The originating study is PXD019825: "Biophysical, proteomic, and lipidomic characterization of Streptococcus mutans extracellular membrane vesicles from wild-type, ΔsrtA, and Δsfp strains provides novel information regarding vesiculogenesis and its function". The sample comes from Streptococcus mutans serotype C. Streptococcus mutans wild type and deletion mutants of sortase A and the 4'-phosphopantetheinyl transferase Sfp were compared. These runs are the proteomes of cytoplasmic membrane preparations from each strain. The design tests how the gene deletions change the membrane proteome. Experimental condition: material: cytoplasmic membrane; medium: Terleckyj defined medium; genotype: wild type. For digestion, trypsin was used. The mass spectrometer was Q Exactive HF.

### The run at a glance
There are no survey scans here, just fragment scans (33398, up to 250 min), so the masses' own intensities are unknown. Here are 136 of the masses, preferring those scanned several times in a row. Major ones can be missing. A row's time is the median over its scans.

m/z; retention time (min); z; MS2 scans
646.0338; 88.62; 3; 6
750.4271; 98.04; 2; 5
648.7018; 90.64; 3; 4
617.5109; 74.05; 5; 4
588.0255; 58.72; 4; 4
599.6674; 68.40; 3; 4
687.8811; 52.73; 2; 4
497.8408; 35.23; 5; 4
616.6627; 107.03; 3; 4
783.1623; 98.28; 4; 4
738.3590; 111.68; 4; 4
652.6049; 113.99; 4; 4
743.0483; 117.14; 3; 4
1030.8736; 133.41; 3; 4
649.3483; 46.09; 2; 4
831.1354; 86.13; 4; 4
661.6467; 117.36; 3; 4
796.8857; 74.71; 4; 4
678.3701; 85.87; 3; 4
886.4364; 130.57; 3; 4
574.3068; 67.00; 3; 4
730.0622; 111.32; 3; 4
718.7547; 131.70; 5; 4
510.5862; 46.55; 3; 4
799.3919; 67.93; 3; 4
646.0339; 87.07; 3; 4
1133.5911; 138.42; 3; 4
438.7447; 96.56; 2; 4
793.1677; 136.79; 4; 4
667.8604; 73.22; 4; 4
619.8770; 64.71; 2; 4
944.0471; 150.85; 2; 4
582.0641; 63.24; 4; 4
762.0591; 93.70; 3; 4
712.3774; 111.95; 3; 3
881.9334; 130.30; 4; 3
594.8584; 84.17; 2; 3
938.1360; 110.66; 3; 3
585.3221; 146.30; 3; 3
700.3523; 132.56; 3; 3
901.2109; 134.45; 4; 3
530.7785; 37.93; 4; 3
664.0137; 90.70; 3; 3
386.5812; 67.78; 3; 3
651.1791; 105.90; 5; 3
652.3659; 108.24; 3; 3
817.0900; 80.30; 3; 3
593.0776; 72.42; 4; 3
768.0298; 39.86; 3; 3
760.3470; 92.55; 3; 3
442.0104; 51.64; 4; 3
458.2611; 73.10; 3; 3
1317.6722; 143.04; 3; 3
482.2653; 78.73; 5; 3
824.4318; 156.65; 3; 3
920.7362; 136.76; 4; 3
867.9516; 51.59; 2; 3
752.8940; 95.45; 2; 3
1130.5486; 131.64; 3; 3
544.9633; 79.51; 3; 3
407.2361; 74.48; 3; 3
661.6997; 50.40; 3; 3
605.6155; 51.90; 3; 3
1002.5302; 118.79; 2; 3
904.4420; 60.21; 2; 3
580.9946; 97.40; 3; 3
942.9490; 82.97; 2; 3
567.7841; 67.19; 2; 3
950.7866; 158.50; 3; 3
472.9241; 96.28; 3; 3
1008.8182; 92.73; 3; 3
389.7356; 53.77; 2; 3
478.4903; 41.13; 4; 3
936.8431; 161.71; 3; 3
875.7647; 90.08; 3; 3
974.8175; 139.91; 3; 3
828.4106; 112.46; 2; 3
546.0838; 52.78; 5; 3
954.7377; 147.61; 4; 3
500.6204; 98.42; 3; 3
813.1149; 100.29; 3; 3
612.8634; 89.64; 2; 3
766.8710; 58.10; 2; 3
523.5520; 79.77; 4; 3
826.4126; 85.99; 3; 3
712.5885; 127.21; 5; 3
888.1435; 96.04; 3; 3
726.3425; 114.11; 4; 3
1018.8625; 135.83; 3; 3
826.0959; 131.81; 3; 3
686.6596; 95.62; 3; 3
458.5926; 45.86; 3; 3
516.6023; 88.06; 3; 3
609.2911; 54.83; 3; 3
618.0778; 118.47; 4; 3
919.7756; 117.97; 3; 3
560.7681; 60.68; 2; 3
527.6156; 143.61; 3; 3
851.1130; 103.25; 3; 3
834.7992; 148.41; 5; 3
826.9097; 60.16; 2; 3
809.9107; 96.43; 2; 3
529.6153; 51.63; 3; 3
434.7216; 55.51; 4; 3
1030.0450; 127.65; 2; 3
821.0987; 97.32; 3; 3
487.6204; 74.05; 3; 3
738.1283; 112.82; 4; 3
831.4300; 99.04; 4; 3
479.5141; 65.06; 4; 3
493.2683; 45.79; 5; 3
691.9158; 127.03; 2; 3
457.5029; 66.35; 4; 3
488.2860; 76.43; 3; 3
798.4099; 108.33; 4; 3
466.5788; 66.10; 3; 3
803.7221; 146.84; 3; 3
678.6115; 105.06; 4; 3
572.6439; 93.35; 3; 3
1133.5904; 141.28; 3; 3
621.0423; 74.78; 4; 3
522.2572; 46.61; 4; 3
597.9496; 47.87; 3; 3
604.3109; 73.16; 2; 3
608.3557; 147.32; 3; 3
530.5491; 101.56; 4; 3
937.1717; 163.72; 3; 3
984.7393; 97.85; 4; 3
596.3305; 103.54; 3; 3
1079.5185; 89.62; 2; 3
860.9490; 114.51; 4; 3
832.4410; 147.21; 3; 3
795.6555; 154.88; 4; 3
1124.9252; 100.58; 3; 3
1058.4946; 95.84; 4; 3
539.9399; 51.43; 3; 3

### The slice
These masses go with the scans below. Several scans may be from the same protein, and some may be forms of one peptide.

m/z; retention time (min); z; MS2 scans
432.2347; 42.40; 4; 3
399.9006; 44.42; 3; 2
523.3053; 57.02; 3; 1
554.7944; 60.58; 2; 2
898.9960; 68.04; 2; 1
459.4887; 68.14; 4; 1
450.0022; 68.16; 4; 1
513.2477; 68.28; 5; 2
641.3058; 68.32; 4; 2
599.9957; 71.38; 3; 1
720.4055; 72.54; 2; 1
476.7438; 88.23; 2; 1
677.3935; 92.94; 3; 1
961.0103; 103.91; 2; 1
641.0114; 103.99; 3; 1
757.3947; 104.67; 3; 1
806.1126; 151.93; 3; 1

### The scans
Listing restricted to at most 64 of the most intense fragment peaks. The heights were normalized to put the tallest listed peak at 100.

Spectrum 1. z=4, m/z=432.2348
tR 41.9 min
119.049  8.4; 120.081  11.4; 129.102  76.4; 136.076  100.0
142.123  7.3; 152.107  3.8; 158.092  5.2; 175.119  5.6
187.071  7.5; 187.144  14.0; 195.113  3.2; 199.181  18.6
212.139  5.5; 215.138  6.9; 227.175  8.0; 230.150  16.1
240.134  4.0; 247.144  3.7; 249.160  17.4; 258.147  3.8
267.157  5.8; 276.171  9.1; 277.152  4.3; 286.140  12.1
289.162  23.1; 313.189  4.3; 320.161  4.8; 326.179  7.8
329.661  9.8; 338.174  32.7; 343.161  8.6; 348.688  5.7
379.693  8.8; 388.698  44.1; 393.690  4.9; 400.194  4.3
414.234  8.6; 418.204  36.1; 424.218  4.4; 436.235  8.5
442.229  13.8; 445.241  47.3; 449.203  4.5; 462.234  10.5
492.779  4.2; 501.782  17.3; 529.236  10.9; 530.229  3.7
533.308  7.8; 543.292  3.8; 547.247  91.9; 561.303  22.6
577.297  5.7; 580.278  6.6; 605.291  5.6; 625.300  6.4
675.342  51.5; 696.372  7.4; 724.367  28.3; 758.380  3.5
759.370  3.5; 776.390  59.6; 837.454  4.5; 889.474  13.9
Match: FKGEVYILTKEEGGR
Confidence: 0.99
Runners-up: nothing close
Fragment ions: {"y1": 175.12, "y3": 289.16, "y4": 418.20, "y5": 547.25, "y6": 675.34, "y6++": 338.17, "y7": 776.39, "y7++": 388.70, "y8": 889.47, "y8++": 445.24, "y9++": 501.78, "b2": 276.17, "b4": 462.23, "b5": 561.30, "b6": 724.37, "b7": 837.45, "y1-NH3": 158.09, "y4-H2O": 400.19, "y5-H2O": 529.24, "y6-NH3++": 329.66, "y7-H2O": 758.38, "y7-NH3": 759.37, "y7-H2O++": 379.69, "y8-H2O++": 436.24, "y9-H2O++": 492.78, "b5-H2O": 543.29, "a5": 533.31, "a6": 696.37, "int(GE)": 187.07, "int(LT-CO)": 187.14, "int(IL-CO)": 199.18, "int(TK-H2O)": 212.14, "int(LT)": 215.14, "int(IL)": 227.18, "int(TK)": 230.15, "int(KE-H2O)": 240.13, "int(YI-CO)": 249.16, "int(KE)": 258.15, "int(YI)": 277.15, "int(GEV)": 286.14, "int(KGEV)": 414.23, "int(GEVY)": 449.20, "Imm-F": 120.08, "Imm-Y": 136.08}

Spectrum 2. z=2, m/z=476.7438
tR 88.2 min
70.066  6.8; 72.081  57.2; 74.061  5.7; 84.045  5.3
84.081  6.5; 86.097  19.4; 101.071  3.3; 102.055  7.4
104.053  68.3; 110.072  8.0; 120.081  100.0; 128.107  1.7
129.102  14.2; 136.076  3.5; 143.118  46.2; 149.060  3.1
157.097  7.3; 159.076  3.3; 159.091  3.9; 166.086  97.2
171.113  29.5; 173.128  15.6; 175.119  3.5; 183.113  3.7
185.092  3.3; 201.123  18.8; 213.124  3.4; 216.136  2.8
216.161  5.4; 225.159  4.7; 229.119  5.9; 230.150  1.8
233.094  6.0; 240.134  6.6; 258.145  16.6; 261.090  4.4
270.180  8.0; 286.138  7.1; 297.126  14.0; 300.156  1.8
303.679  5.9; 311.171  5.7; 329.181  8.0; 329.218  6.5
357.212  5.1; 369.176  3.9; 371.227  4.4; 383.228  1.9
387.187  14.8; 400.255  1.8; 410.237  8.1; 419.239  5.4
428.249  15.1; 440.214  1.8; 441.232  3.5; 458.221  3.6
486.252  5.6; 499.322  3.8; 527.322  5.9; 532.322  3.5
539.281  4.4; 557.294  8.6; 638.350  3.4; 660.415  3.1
Match: AVVTGVEMF
Confidence: 0.99
Runners-up: nothing close
Fragment ions: {"y1": 166.09, "y2": 297.13, "b2": 171.11, "b3": 270.18, "b4": 371.23, "b5": 428.25, "b6": 527.32, "b5-H2O": 410.24, "b7-H2O": 638.35, "a2": 143.12, "a5": 400.26, "a6": 499.32, "int(GV-CO)": 129.10, "int(GV)": 157.10, "int(TG)": 159.08, "int(VT-CO)": 173.13, "int(VT-H2O)": 183.11, "int(VT)": 201.12, "int(VE)": 229.12, "int(EM-CO)": 233.09, "int(VTG-H2O)": 240.13, "int(VTG)": 258.15, "int(EM)": 261.09, "int(GVE)": 286.14, "int(VVTG)": 357.21, "int(TGVE)": 387.19, "Imm-V": 72.08, "Imm-T": 74.06, "Imm-E-H2O": 84.05, "Imm-E": 102.06, "Imm-M": 104.05, "Imm-F": 120.08}

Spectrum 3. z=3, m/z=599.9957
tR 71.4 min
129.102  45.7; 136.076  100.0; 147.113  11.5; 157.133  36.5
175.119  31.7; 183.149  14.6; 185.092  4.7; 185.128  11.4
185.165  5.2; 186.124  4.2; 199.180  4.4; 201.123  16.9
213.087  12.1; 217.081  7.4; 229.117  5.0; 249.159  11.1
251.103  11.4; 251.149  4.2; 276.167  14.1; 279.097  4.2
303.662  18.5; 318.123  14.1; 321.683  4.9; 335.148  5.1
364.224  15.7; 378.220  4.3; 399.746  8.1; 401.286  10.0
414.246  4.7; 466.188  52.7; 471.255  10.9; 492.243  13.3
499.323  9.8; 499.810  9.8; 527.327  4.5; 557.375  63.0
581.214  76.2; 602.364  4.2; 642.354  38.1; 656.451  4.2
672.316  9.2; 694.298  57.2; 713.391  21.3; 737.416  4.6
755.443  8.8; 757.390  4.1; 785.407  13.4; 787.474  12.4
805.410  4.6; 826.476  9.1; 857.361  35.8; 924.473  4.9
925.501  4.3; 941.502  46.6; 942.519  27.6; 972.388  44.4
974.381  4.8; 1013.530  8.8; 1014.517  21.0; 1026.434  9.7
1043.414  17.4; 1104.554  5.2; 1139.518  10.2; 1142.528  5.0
Match: KQ(deam)LDEGIAGDNVGVLLR
Confidence: 0.85
Runners-up: nothing close
Fragment ions: {"y1": 175.12, "y3": 401.29, "y5": 557.38, "y6": 656.45, "b6": 672.32, "b7": 785.41, "b11": 1142.53, "y9-NH3": 925.50}

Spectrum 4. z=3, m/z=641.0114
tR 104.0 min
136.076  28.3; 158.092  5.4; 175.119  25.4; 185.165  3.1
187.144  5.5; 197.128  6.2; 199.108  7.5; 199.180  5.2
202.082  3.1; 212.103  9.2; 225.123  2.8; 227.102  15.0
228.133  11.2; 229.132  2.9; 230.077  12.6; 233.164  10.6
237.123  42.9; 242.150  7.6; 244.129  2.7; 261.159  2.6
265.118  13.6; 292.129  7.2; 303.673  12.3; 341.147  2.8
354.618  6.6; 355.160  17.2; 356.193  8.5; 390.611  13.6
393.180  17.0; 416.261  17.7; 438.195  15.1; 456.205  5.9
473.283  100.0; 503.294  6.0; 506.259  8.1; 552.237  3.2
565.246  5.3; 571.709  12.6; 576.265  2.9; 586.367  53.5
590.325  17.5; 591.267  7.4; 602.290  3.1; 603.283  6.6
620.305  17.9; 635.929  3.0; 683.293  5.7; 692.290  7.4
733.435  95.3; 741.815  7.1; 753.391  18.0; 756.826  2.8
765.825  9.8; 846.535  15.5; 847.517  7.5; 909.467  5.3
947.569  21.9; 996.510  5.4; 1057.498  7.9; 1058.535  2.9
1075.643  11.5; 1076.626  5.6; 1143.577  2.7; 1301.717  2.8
Match: TYQLNPEQTLFLGGLAR
Confidence: 0.99
Runners-up: nothing close
Fragment ions: {"y1": 175.12, "y4": 416.26, "y5": 473.28, "y6": 586.37, "y7": 733.44, "y9": 947.57, "y12": 1301.72, "b2": 265.12, "b3": 393.18, "b4": 506.26, "b5": 620.31, "y1-NH3": 158.09, "y2-NH3": 229.13, "b5-H2O": 602.29, "b5-NH3": 603.28, "b9-H2O": 1057.50, "a2": 237.12, "int(PE-CO)": 199.11, "int(NP)": 212.10, "int(PE)": 227.10, "int(LN)": 228.13, "int(LF-CO)": 233.16, "int(QL)": 242.15, "int(LF)": 261.16, "int(YQ)": 292.13, "int(NPE)": 341.15, "int(PEQ)": 355.16, "int(QLN)": 356.19, "int(PEQT)": 456.21, "Imm-Y": 136.08}

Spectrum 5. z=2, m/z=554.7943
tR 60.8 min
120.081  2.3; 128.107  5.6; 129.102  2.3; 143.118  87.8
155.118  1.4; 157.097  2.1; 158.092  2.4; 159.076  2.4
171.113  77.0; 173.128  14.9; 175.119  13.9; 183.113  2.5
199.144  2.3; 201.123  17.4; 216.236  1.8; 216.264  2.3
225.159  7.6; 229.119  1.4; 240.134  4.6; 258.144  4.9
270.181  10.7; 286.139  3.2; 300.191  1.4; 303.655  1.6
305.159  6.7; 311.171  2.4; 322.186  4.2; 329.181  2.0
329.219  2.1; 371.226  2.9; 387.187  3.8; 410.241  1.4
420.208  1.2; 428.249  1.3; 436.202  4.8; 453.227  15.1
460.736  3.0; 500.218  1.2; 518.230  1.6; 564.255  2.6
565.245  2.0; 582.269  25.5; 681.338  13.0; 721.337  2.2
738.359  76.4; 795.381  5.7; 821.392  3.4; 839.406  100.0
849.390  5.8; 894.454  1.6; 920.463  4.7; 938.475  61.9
Relative to scan 2, the neutral mass is about 156.10 Da heavier. The peaks in common include that scan's b2, b3, b4 and b5. Shifted by that mass: scan 2's y1 to 322.19 (y2 here), y2 to 453.23 (y3 here).
Match: AVVTGVEMFR
Confidence: 0.99
Runners-up: nothing close
Fragment ions: {"y1": 175.12, "y2": 322.19, "y3": 453.23, "y4": 582.27, "y5": 681.34, "y6": 738.36, "y7": 839.41, "y7++": 420.21, "y8": 938.48, "b2": 171.11, "b3": 270.18, "b4": 371.23, "b5": 428.25, "y1-NH3": 158.09, "y2-NH3": 305.16, "y3-NH3": 436.20, "y4-H2O": 564.26, "y4-NH3": 565.25, "y6-NH3": 721.34, "y7-H2O": 821.39, "y8-H2O": 920.46, "y8-H2O++": 460.74, "b5-H2O": 410.24, "a2": 143.12, "int(GV-CO)": 129.10, "int(GV)": 157.10, "int(TG)": 159.08, "int(VT-CO)": 173.13, "int(VT-H2O)": 183.11, "int(VV)": 199.14, "int(VT)": 201.12, "int(VE)": 229.12, "int(VTG-H2O)": 240.13, "int(VTG)": 258.14, "int(GVE)": 286.14, "int(VVT)": 300.19, "int(TGVE)": 387.19, "Imm-F": 120.08}

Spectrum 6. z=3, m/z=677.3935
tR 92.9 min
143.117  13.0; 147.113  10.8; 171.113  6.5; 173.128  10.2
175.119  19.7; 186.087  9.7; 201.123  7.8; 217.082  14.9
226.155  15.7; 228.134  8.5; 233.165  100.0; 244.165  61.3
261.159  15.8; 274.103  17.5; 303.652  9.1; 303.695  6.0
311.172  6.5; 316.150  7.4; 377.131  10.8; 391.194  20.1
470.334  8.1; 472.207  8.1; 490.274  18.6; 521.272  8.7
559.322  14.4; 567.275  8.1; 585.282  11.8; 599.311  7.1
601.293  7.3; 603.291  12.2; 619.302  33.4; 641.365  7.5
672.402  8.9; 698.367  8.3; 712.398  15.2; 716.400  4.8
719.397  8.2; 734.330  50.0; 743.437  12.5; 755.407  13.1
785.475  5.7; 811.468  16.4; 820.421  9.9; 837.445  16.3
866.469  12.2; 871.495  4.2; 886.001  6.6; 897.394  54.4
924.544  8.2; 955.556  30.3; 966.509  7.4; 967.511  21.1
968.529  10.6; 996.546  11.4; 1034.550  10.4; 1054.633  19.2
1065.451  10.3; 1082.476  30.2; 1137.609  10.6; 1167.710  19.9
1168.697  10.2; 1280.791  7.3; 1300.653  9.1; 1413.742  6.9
Match: FISSSDLLLVGNKADILPK
Confidence: 0.90
Runners-up: nothing close
Fragment ions: {"y1": 147.11, "y2": 244.17, "y4": 470.33, "y9": 955.56, "y10": 1054.63, "y11": 1167.71, "y12": 1280.79, "b2": 261.16, "y2-H2O": 226.16, "a2": 233.17, "int(SDL)": 316.15, "int(SSSD)": 377.13}
Another precursor seems to contribute: GLGPVNLDAIGQYDEVSER (3+), giving b2 171.11, y1 175.12, b3 228.13, y3 391.19, y5 619.30, y6 734.33, b9 837.45, y7 897.39, y9 1082.48

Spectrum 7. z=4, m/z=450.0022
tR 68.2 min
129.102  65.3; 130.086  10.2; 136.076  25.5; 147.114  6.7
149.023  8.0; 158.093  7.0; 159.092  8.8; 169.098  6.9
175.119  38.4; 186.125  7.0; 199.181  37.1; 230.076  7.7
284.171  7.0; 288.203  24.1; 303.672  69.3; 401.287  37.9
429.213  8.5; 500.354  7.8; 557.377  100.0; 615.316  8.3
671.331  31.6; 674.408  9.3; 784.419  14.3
Against scan 3, the neutral mass is about 0.99 Da lighter. Shared peaks include that scan's y1, y3 and y5. Moved by the same mass: scan 3's b6 to 671.33, b7 to 784.42.
Match: KQLDEGIAGDNVGVLLR
Confidence: 0.90
Runners-up: nothing close
Fragment ions: {"y1": 175.12, "y2": 288.20, "y3": 401.29, "y4": 500.35, "y5": 557.38, "b6": 671.33, "b7": 784.42, "y1-NH3": 158.09, "int(DN)": 230.08}

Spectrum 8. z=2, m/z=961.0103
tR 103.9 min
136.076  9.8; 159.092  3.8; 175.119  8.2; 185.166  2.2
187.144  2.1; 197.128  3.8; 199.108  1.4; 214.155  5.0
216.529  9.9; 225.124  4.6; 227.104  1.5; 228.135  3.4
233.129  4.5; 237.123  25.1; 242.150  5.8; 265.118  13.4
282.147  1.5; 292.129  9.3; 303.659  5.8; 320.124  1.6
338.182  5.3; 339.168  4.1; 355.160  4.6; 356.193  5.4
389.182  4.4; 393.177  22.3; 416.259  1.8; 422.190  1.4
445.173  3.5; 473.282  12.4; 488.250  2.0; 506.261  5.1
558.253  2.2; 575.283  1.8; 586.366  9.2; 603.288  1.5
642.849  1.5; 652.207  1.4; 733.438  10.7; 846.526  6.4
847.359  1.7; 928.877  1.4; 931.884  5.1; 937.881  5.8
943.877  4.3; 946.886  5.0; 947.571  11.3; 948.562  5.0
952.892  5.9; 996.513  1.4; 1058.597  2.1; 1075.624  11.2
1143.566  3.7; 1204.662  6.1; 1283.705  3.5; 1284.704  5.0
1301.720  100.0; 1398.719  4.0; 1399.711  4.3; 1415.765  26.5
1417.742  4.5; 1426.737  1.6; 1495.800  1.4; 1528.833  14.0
Same neutral mass as scan 4, in a different charge state and at about the same time. Shared peaks include scan 4's b4, y1, y4, y5, y6, y7, y9 and y12.
Match: TYQLNPEQTLFLGGLAR
Confidence: 0.99
Runners-up: nothing close
Fragment ions: {"y1": 175.12, "y4": 416.26, "y5": 473.28, "y6": 586.37, "y7": 733.44, "y8": 846.53, "y9": 947.57, "y10": 1075.62, "y11": 1204.66, "y12": 1301.72, "y13": 1415.77, "y14": 1528.83, "b2": 265.12, "b3": 393.18, "b4": 506.26, "y10-NH3": 1058.60, "y12-H2O": 1283.71, "y12-NH3": 1284.70, "y12-NH3++": 642.85, "b4-H2O": 488.25, "a2": 237.12, "int(PE-CO)": 199.11, "int(QL-CO)": 214.16, "int(PE)": 227.10, "int(LN)": 228.14, "int(QL)": 242.15, "int(YQ)": 292.13, "int(PEQ)": 355.16, "int(QLN)": 356.19, "Imm-Y": 136.08}

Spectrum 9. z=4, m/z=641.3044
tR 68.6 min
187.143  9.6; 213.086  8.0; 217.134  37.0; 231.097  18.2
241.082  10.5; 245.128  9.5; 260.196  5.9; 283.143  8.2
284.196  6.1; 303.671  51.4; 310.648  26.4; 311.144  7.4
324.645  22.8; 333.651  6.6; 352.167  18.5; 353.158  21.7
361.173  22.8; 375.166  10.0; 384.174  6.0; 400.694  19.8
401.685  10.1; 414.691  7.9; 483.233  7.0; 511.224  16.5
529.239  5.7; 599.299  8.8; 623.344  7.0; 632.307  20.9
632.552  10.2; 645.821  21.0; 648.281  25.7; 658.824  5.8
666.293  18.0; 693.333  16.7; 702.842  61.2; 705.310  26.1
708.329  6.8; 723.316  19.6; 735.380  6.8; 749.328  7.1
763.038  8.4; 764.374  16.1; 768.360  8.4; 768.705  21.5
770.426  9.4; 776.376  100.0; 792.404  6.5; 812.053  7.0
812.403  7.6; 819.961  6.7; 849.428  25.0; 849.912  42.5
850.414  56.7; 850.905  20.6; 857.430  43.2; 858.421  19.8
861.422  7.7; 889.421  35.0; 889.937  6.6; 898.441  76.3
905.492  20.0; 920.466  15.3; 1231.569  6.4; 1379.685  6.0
Match: EEGGRHTPFFNNYRPQFYFR
Confidence: 0.99
Runners-up: nothing close
Fragment ions: {"y6": 857.43, "y9++": 645.82, "y10++": 702.84, "y11++": 776.38, "y12++": 849.91, "y13++": 898.44, "y13+++": 599.30, "y18+++": 768.71, "b5": 529.24, "b6": 666.29, "b6++": 333.65, "b7++": 384.17, "b17+++": 693.33, "b2-H2O": 241.08, "b5-H2O": 511.22, "b6-H2O": 648.28, "b6-H2O++": 324.65, "b7-H2O": 749.33, "b7-H2O++": 375.17, "a2": 231.10, "int(PF-CO)": 217.13, "int(PF)": 245.13, "int(HTPF)": 483.23, "y12++ M+1": 850.41}

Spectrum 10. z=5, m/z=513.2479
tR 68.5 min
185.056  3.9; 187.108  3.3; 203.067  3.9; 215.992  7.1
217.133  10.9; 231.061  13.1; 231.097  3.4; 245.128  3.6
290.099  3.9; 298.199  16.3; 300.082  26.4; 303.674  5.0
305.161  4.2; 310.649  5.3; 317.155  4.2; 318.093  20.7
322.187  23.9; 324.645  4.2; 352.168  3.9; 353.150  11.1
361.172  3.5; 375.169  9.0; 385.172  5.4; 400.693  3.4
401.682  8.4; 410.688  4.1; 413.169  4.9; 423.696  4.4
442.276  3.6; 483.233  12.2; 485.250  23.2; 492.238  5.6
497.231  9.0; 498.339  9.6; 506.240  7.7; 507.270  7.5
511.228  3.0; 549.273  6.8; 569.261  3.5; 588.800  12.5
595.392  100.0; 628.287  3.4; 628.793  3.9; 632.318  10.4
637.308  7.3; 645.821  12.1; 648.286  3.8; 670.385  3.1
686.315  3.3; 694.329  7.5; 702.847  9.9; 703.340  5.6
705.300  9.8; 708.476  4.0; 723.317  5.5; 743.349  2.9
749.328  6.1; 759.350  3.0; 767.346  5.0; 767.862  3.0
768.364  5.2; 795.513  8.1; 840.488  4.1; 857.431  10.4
The same neutral mass as scan 9, at another charge and at about the same time. Shared peaks include that scan's y6, y9++ and y10++.
Match: EEGGRHTPFFNNYRPQFYFR
Confidence: 0.99
Runners-up: nothing close
Fragment ions: {"y2": 322.19, "y3": 485.25, "y4": 632.32, "y6": 857.43, "y7++": 507.27, "y8++": 588.80, "y9++": 645.82, "y10++": 702.85, "b7": 767.35, "b9++": 506.24, "b14+++": 569.26, "y2-NH3": 305.16, "y5-NH3": 743.35, "y9-NH3++": 637.31, "y10-NH3++": 694.33, "y11-NH3++": 767.86, "b5-H2O": 511.23, "b6-H2O": 648.29, "b6-H2O++": 324.65, "b7-H2O": 749.33, "b7-H2O++": 375.17, "b8-H2O++": 423.70, "b9-H2O++": 497.23, "a2": 231.10, "int(HTPF)": 483.23, "y11-NH3++ M+1": 768.36}

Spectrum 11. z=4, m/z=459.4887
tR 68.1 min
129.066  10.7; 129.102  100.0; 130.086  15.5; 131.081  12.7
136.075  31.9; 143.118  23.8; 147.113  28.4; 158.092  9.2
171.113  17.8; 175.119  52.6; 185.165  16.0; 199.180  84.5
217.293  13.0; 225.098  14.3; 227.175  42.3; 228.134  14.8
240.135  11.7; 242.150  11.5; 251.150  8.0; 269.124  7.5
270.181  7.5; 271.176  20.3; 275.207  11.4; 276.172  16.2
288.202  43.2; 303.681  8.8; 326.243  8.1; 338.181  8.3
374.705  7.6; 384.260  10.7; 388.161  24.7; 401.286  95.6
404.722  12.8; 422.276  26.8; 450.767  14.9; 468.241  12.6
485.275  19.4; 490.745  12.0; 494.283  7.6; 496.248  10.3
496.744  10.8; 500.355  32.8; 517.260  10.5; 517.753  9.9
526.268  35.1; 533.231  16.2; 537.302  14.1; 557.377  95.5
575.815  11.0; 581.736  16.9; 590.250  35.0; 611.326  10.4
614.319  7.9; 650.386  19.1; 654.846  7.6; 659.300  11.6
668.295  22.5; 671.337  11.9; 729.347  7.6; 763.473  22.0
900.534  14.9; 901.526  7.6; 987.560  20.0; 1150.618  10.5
Against scan 7, the neutral mass is about 37.95 Da heavier. Recurring here: scan 7's b6, y1, y2, y3, y4 and y5.
Match: KQLDEGIAGDNVGVLLR and a calcium ion in place of two protons (+37.947 Da), position not fixed by the fragments
Confidence: 0.90
Runners-up: nothing close
Fragment ions: {"y1": 175.12, "y2": 288.20, "y3": 401.29, "y4": 500.36, "y5": 557.38, "y9++": 490.75, "y10++": 526.27, "b4": 485.28, "b5": 614.32, "b6": 671.34, "b10++": 533.23, "b11++": 590.25, "b13++": 668.30, "y1-NH3": 158.09, "y2-NH3": 271.18, "y3-NH3": 384.26, "y10-H2O++": 517.26, "y10-NH3++": 517.75, "b2-NH3": 240.14, "b4-NH3": 468.24, "b11-NH3++": 581.74, "int(AG)": 129.07, "int(GI-CO)": 143.12, "int(GI)": 171.11, "int(LL-CO)": 199.18, "int(LL)": 227.18, "int(QL)": 242.15, "int(GVL)": 270.18, "int(VLL)": 326.24}

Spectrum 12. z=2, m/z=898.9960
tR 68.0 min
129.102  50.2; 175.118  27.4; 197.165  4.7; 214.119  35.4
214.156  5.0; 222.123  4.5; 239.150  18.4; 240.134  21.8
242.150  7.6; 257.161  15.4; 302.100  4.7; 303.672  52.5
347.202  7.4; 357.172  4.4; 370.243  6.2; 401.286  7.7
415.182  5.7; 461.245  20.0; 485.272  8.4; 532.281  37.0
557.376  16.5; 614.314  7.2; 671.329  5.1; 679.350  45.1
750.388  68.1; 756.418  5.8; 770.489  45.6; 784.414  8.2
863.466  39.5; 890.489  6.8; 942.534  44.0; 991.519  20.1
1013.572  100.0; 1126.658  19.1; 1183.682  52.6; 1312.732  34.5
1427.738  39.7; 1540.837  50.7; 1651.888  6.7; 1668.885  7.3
The same neutral mass as scan 7, in a different charge state and at about the same time. Shared peaks include scan 7's b6, b7, y1, y3 and y5.
Match: KQLDEGIAGDNVGVLLR
Confidence: 0.99
Runners-up: nothing close
Fragment ions: {"y1": 175.12, "y3": 401.29, "y5": 557.38, "y7": 770.49, "y9": 942.53, "y10": 1013.57, "y11": 1126.66, "y12": 1183.68, "y13": 1312.73, "y14": 1427.74, "y15": 1540.84, "y16": 1668.89, "b2": 257.16, "b3": 370.24, "b4": 485.27, "b5": 614.31, "b6": 671.33, "b7": 784.41, "y16-NH3": 1651.89, "b2-H2O": 239.15, "b2-NH3": 240.13, "prec-NH3++": 890.49, "int(NV)": 214.12, "int(QL-CO)": 214.16, "int(QL)": 242.15, "int(DEG)": 302.10, "int(LDEG)": 415.18}

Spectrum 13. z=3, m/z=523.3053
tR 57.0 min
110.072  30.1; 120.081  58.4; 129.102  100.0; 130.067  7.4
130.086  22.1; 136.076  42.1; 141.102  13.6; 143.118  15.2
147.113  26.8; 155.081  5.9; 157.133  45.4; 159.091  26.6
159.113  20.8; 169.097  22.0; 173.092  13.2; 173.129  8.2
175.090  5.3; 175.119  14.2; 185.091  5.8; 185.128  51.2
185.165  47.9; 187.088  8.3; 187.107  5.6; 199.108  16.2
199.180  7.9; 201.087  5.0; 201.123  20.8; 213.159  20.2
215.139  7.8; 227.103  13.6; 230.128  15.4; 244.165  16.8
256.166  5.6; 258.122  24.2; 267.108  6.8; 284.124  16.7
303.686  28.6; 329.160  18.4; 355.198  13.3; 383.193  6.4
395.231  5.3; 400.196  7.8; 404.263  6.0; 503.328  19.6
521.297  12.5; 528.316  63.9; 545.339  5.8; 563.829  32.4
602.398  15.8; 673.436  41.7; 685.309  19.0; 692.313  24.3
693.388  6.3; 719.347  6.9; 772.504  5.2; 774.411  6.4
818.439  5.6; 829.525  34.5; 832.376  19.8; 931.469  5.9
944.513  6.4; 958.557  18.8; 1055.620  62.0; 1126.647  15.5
Match: IAAWAPEGVAVVTRK
Confidence: 0.99
Runners-up: nothing close
Fragment ions: {"y1": 147.11, "y3": 404.26, "y4": 503.33, "y5": 602.40, "y6": 673.44, "y7": 772.50, "y8": 829.53, "y9": 958.56, "y10": 1055.62, "y10++": 528.32, "y11": 1126.65, "y11++": 563.83, "b2": 185.13, "b3": 256.17, "y1-H2O": 129.10, "y1-NH3": 130.09, "a2": 157.13, "int(PEG)": 284.12, "int(AAW)": 329.16, "int(PEGV)": 383.19, "int(AAWA)": 400.20, "Imm-W": 159.09}

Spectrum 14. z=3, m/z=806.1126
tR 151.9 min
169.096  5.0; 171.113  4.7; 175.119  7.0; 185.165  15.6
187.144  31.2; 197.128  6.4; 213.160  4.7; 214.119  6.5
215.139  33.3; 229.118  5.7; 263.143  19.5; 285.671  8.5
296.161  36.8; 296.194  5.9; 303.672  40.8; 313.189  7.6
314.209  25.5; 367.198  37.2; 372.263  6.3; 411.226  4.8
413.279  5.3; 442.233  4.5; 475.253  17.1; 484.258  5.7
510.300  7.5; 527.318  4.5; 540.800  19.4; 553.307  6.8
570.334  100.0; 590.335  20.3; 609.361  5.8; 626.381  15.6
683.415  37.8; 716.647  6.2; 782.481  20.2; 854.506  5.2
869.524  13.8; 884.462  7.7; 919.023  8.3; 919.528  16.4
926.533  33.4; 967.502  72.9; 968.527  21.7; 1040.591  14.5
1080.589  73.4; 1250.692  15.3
Match: TLVVNVIDIFDFNGSVIPGLQR
Confidence: 0.99
Runners-up: nothing close
Fragment ions: {"y1": 175.12, "y5": 570.33, "y5++": 285.67, "y6": 683.42, "y7": 782.48, "y8": 869.52, "y9": 926.53, "y10": 1040.59, "b2": 215.14, "b3": 314.21, "b4": 413.28, "b5": 527.32, "b6": 626.38, "b8": 854.51, "y5-NH3": 553.31, "b2-H2O": 197.13, "b3-H2O": 296.19, "b5-NH3": 510.30, "b6-NH3": 609.36, "a2": 187.14, "int(GL)": 171.11, "int(LV-CO)": 185.17, "int(LV)": 213.16, "int(VN)": 214.12, "int(ID)": 229.12, "int(VVN)": 313.19}

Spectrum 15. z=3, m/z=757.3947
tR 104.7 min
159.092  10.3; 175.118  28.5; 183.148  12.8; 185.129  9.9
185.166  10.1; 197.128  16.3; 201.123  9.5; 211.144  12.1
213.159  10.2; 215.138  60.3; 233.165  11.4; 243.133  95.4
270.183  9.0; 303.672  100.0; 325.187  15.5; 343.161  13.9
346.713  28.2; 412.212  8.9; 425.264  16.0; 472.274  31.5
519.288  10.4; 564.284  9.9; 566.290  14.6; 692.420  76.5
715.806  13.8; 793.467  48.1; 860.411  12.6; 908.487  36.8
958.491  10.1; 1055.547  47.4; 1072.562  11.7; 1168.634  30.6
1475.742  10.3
Match: IEIPLNDGSYIFDTPGIIHR
Confidence: 0.90
Runners-up: nothing close
Fragment ions: {"y1": 175.12, "y3": 425.26, "y6": 692.42, "y6++": 346.71, "y7": 793.47, "y8": 908.49, "y9": 1055.55, "y10": 1168.63, "y13": 1475.74, "b2": 243.13, "y9-H2O++": 519.29, "a2": 215.14, "int(IP-CO)": 183.15, "int(IP)": 211.14, "int(PLN)": 325.19, "int(LND)": 343.16}

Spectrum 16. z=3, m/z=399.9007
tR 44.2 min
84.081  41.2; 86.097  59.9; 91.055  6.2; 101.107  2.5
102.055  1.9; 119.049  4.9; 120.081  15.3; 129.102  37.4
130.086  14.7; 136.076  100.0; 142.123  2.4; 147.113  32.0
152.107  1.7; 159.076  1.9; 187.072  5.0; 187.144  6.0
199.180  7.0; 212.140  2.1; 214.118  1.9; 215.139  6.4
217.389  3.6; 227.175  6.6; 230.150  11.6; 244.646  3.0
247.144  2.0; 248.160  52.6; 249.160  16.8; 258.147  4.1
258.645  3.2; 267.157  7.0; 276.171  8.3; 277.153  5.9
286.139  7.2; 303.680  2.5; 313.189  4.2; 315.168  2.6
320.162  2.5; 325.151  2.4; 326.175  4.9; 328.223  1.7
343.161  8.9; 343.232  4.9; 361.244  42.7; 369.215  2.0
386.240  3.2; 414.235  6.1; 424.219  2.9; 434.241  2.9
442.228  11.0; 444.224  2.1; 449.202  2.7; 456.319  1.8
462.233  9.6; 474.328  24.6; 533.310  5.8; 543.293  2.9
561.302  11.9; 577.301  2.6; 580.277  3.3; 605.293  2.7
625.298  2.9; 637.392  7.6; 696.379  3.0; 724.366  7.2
Against scan 1, this peptide measures about 528.23 Da lighter. Recurring here: that scan's b2, b4, b5 and b6. Shifted by that mass: that scan's y6 to 147.11 (y1 here), y7 to 248.16 (y2 here), y8 to 361.24 (y3 here).
Match: FKGEVYILTK
Confidence: 0.99
Runners-up: nothing close
Fragment ions: {"y1": 147.11, "y2": 248.16, "y3": 361.24, "y4": 474.33, "y5": 637.39, "b2": 276.17, "b4": 462.23, "b5": 561.30, "b6": 724.37, "y1-H2O": 129.10, "y1-NH3": 130.09, "y2-H2O": 230.15, "y3-H2O": 343.23, "y4-H2O": 456.32, "b4-H2O": 444.22, "b5-H2O": 543.29, "a4": 434.24, "a5": 533.31, "int(GE-CO)": 159.08, "int(GE)": 187.07, "int(LT-CO)": 187.14, "int(IL-CO)": 199.18, "int(LT)": 215.14, "int(IL)": 227.18, "int(YI-CO)": 249.16, "int(YI)": 277.15, "int(GEV)": 286.14, "int(KGE)": 315.17, "int(ILT)": 328.22, "int(KGEV)": 414.24, "int(GEVY)": 449.20, "Imm-K-NH3": 84.08, "Imm-L/I": 86.10, "Imm-K": 101.11, "Imm-E": 102.06, "Imm-F": 120.08, "Imm-Y": 136.08}

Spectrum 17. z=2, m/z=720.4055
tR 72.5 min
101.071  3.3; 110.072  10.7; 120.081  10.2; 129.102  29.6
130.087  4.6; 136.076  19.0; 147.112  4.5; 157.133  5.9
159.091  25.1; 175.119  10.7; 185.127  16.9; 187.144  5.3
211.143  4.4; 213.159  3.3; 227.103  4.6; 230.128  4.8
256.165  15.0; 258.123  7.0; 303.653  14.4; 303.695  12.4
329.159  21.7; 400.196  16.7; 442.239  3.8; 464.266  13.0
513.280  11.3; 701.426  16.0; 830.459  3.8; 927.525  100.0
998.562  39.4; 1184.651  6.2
Compared with scan 13, this peptide measures about 128.10 Da lighter. The peaks in common include scan 13's b2 and b3. Shifted by that mass, divided by the ion's charge: scan 13's y8 to 701.43 (y7 here), y10 to 927.53 (y9 here), y10++ to 464.27 (y9++ here), y11 to 998.56 (y10 here).
Match: IAAWAPEGVAVVTR
Confidence: 0.99
Runners-up: nothing close
Fragment ions: {"y1": 175.12, "y7": 701.43, "y9": 927.53, "y9++": 464.27, "y10": 998.56, "y11": 1184.65, "b2": 185.13, "b3": 256.17, "b4": 442.24, "b5": 513.28, "a2": 157.13, "int(PE)": 227.10, "int(AW-CO)": 230.13, "int(AW)": 258.12, "int(AAW)": 329.16, "int(AAWA)": 400.20, "Imm-W": 159.09}

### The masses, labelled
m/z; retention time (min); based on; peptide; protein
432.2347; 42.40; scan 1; FKGEVYILTKEEGGR; tuf
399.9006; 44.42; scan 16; FKGEVYILTK; tuf
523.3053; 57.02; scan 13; IAAWAPEGVAVVTRK; GTP-binding protein (Q8DSI4)
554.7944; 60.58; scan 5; AVVTGVEMFR; tuf
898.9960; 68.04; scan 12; KQLDEGIAGDNVGVLLR; tuf
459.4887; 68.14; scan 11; KQLDEGIAGDNVGVLLR with a calcium ion in place of two protons (+37.947 Da); the site is not settled; tuf
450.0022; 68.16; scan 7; KQLDEGIAGDNVGVLLR; tuf
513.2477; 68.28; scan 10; EEGGRHTPFFNNYRPQFYFR; tuf
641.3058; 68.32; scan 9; EEGGRHTPFFNNYRPQFYFR; tuf
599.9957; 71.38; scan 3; KQ(deam)LDEGIAGDNVGVLLR; tuf
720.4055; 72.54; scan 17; IAAWAPEGVAVVTR; GTP-binding protein (Q8DSI4)
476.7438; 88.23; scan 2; AVVTGVEMF; tuf
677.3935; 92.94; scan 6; FISSSDLLLVGNKADILPK; GTP-binding protein (Q8DSI4)
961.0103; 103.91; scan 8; TYQLNPEQTLFLGGLAR; GTP-binding protein (Q8DSI4)
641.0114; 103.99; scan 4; TYQLNPEQTLFLGGLAR; GTP-binding protein (Q8DSI4)
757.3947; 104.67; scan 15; IEIPLNDGSYIFDTPGIIHR; GTP-binding protein (Q8DSI4)
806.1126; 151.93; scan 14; TLVVNVIDIFDFNGSVIPGLQR; GTP-binding protein (Q8DSI4)

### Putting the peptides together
- Scans 1, 2, 3, 5, 7, 9, 10, 11, 12 and 16: 6 peptides of Elongation factor Tu (tuf, P72483). These scans cover residues 258-284 and 309-338 of its 398 residues.
- Scans 4, 6, 8, 13, 14, 15 and 17: 6 peptides of GTP-binding protein (SMU_1801c, Q8DSI4). These scans cover residues 74-114, 207-226, 251-267 and 351-365 of its 368 residues.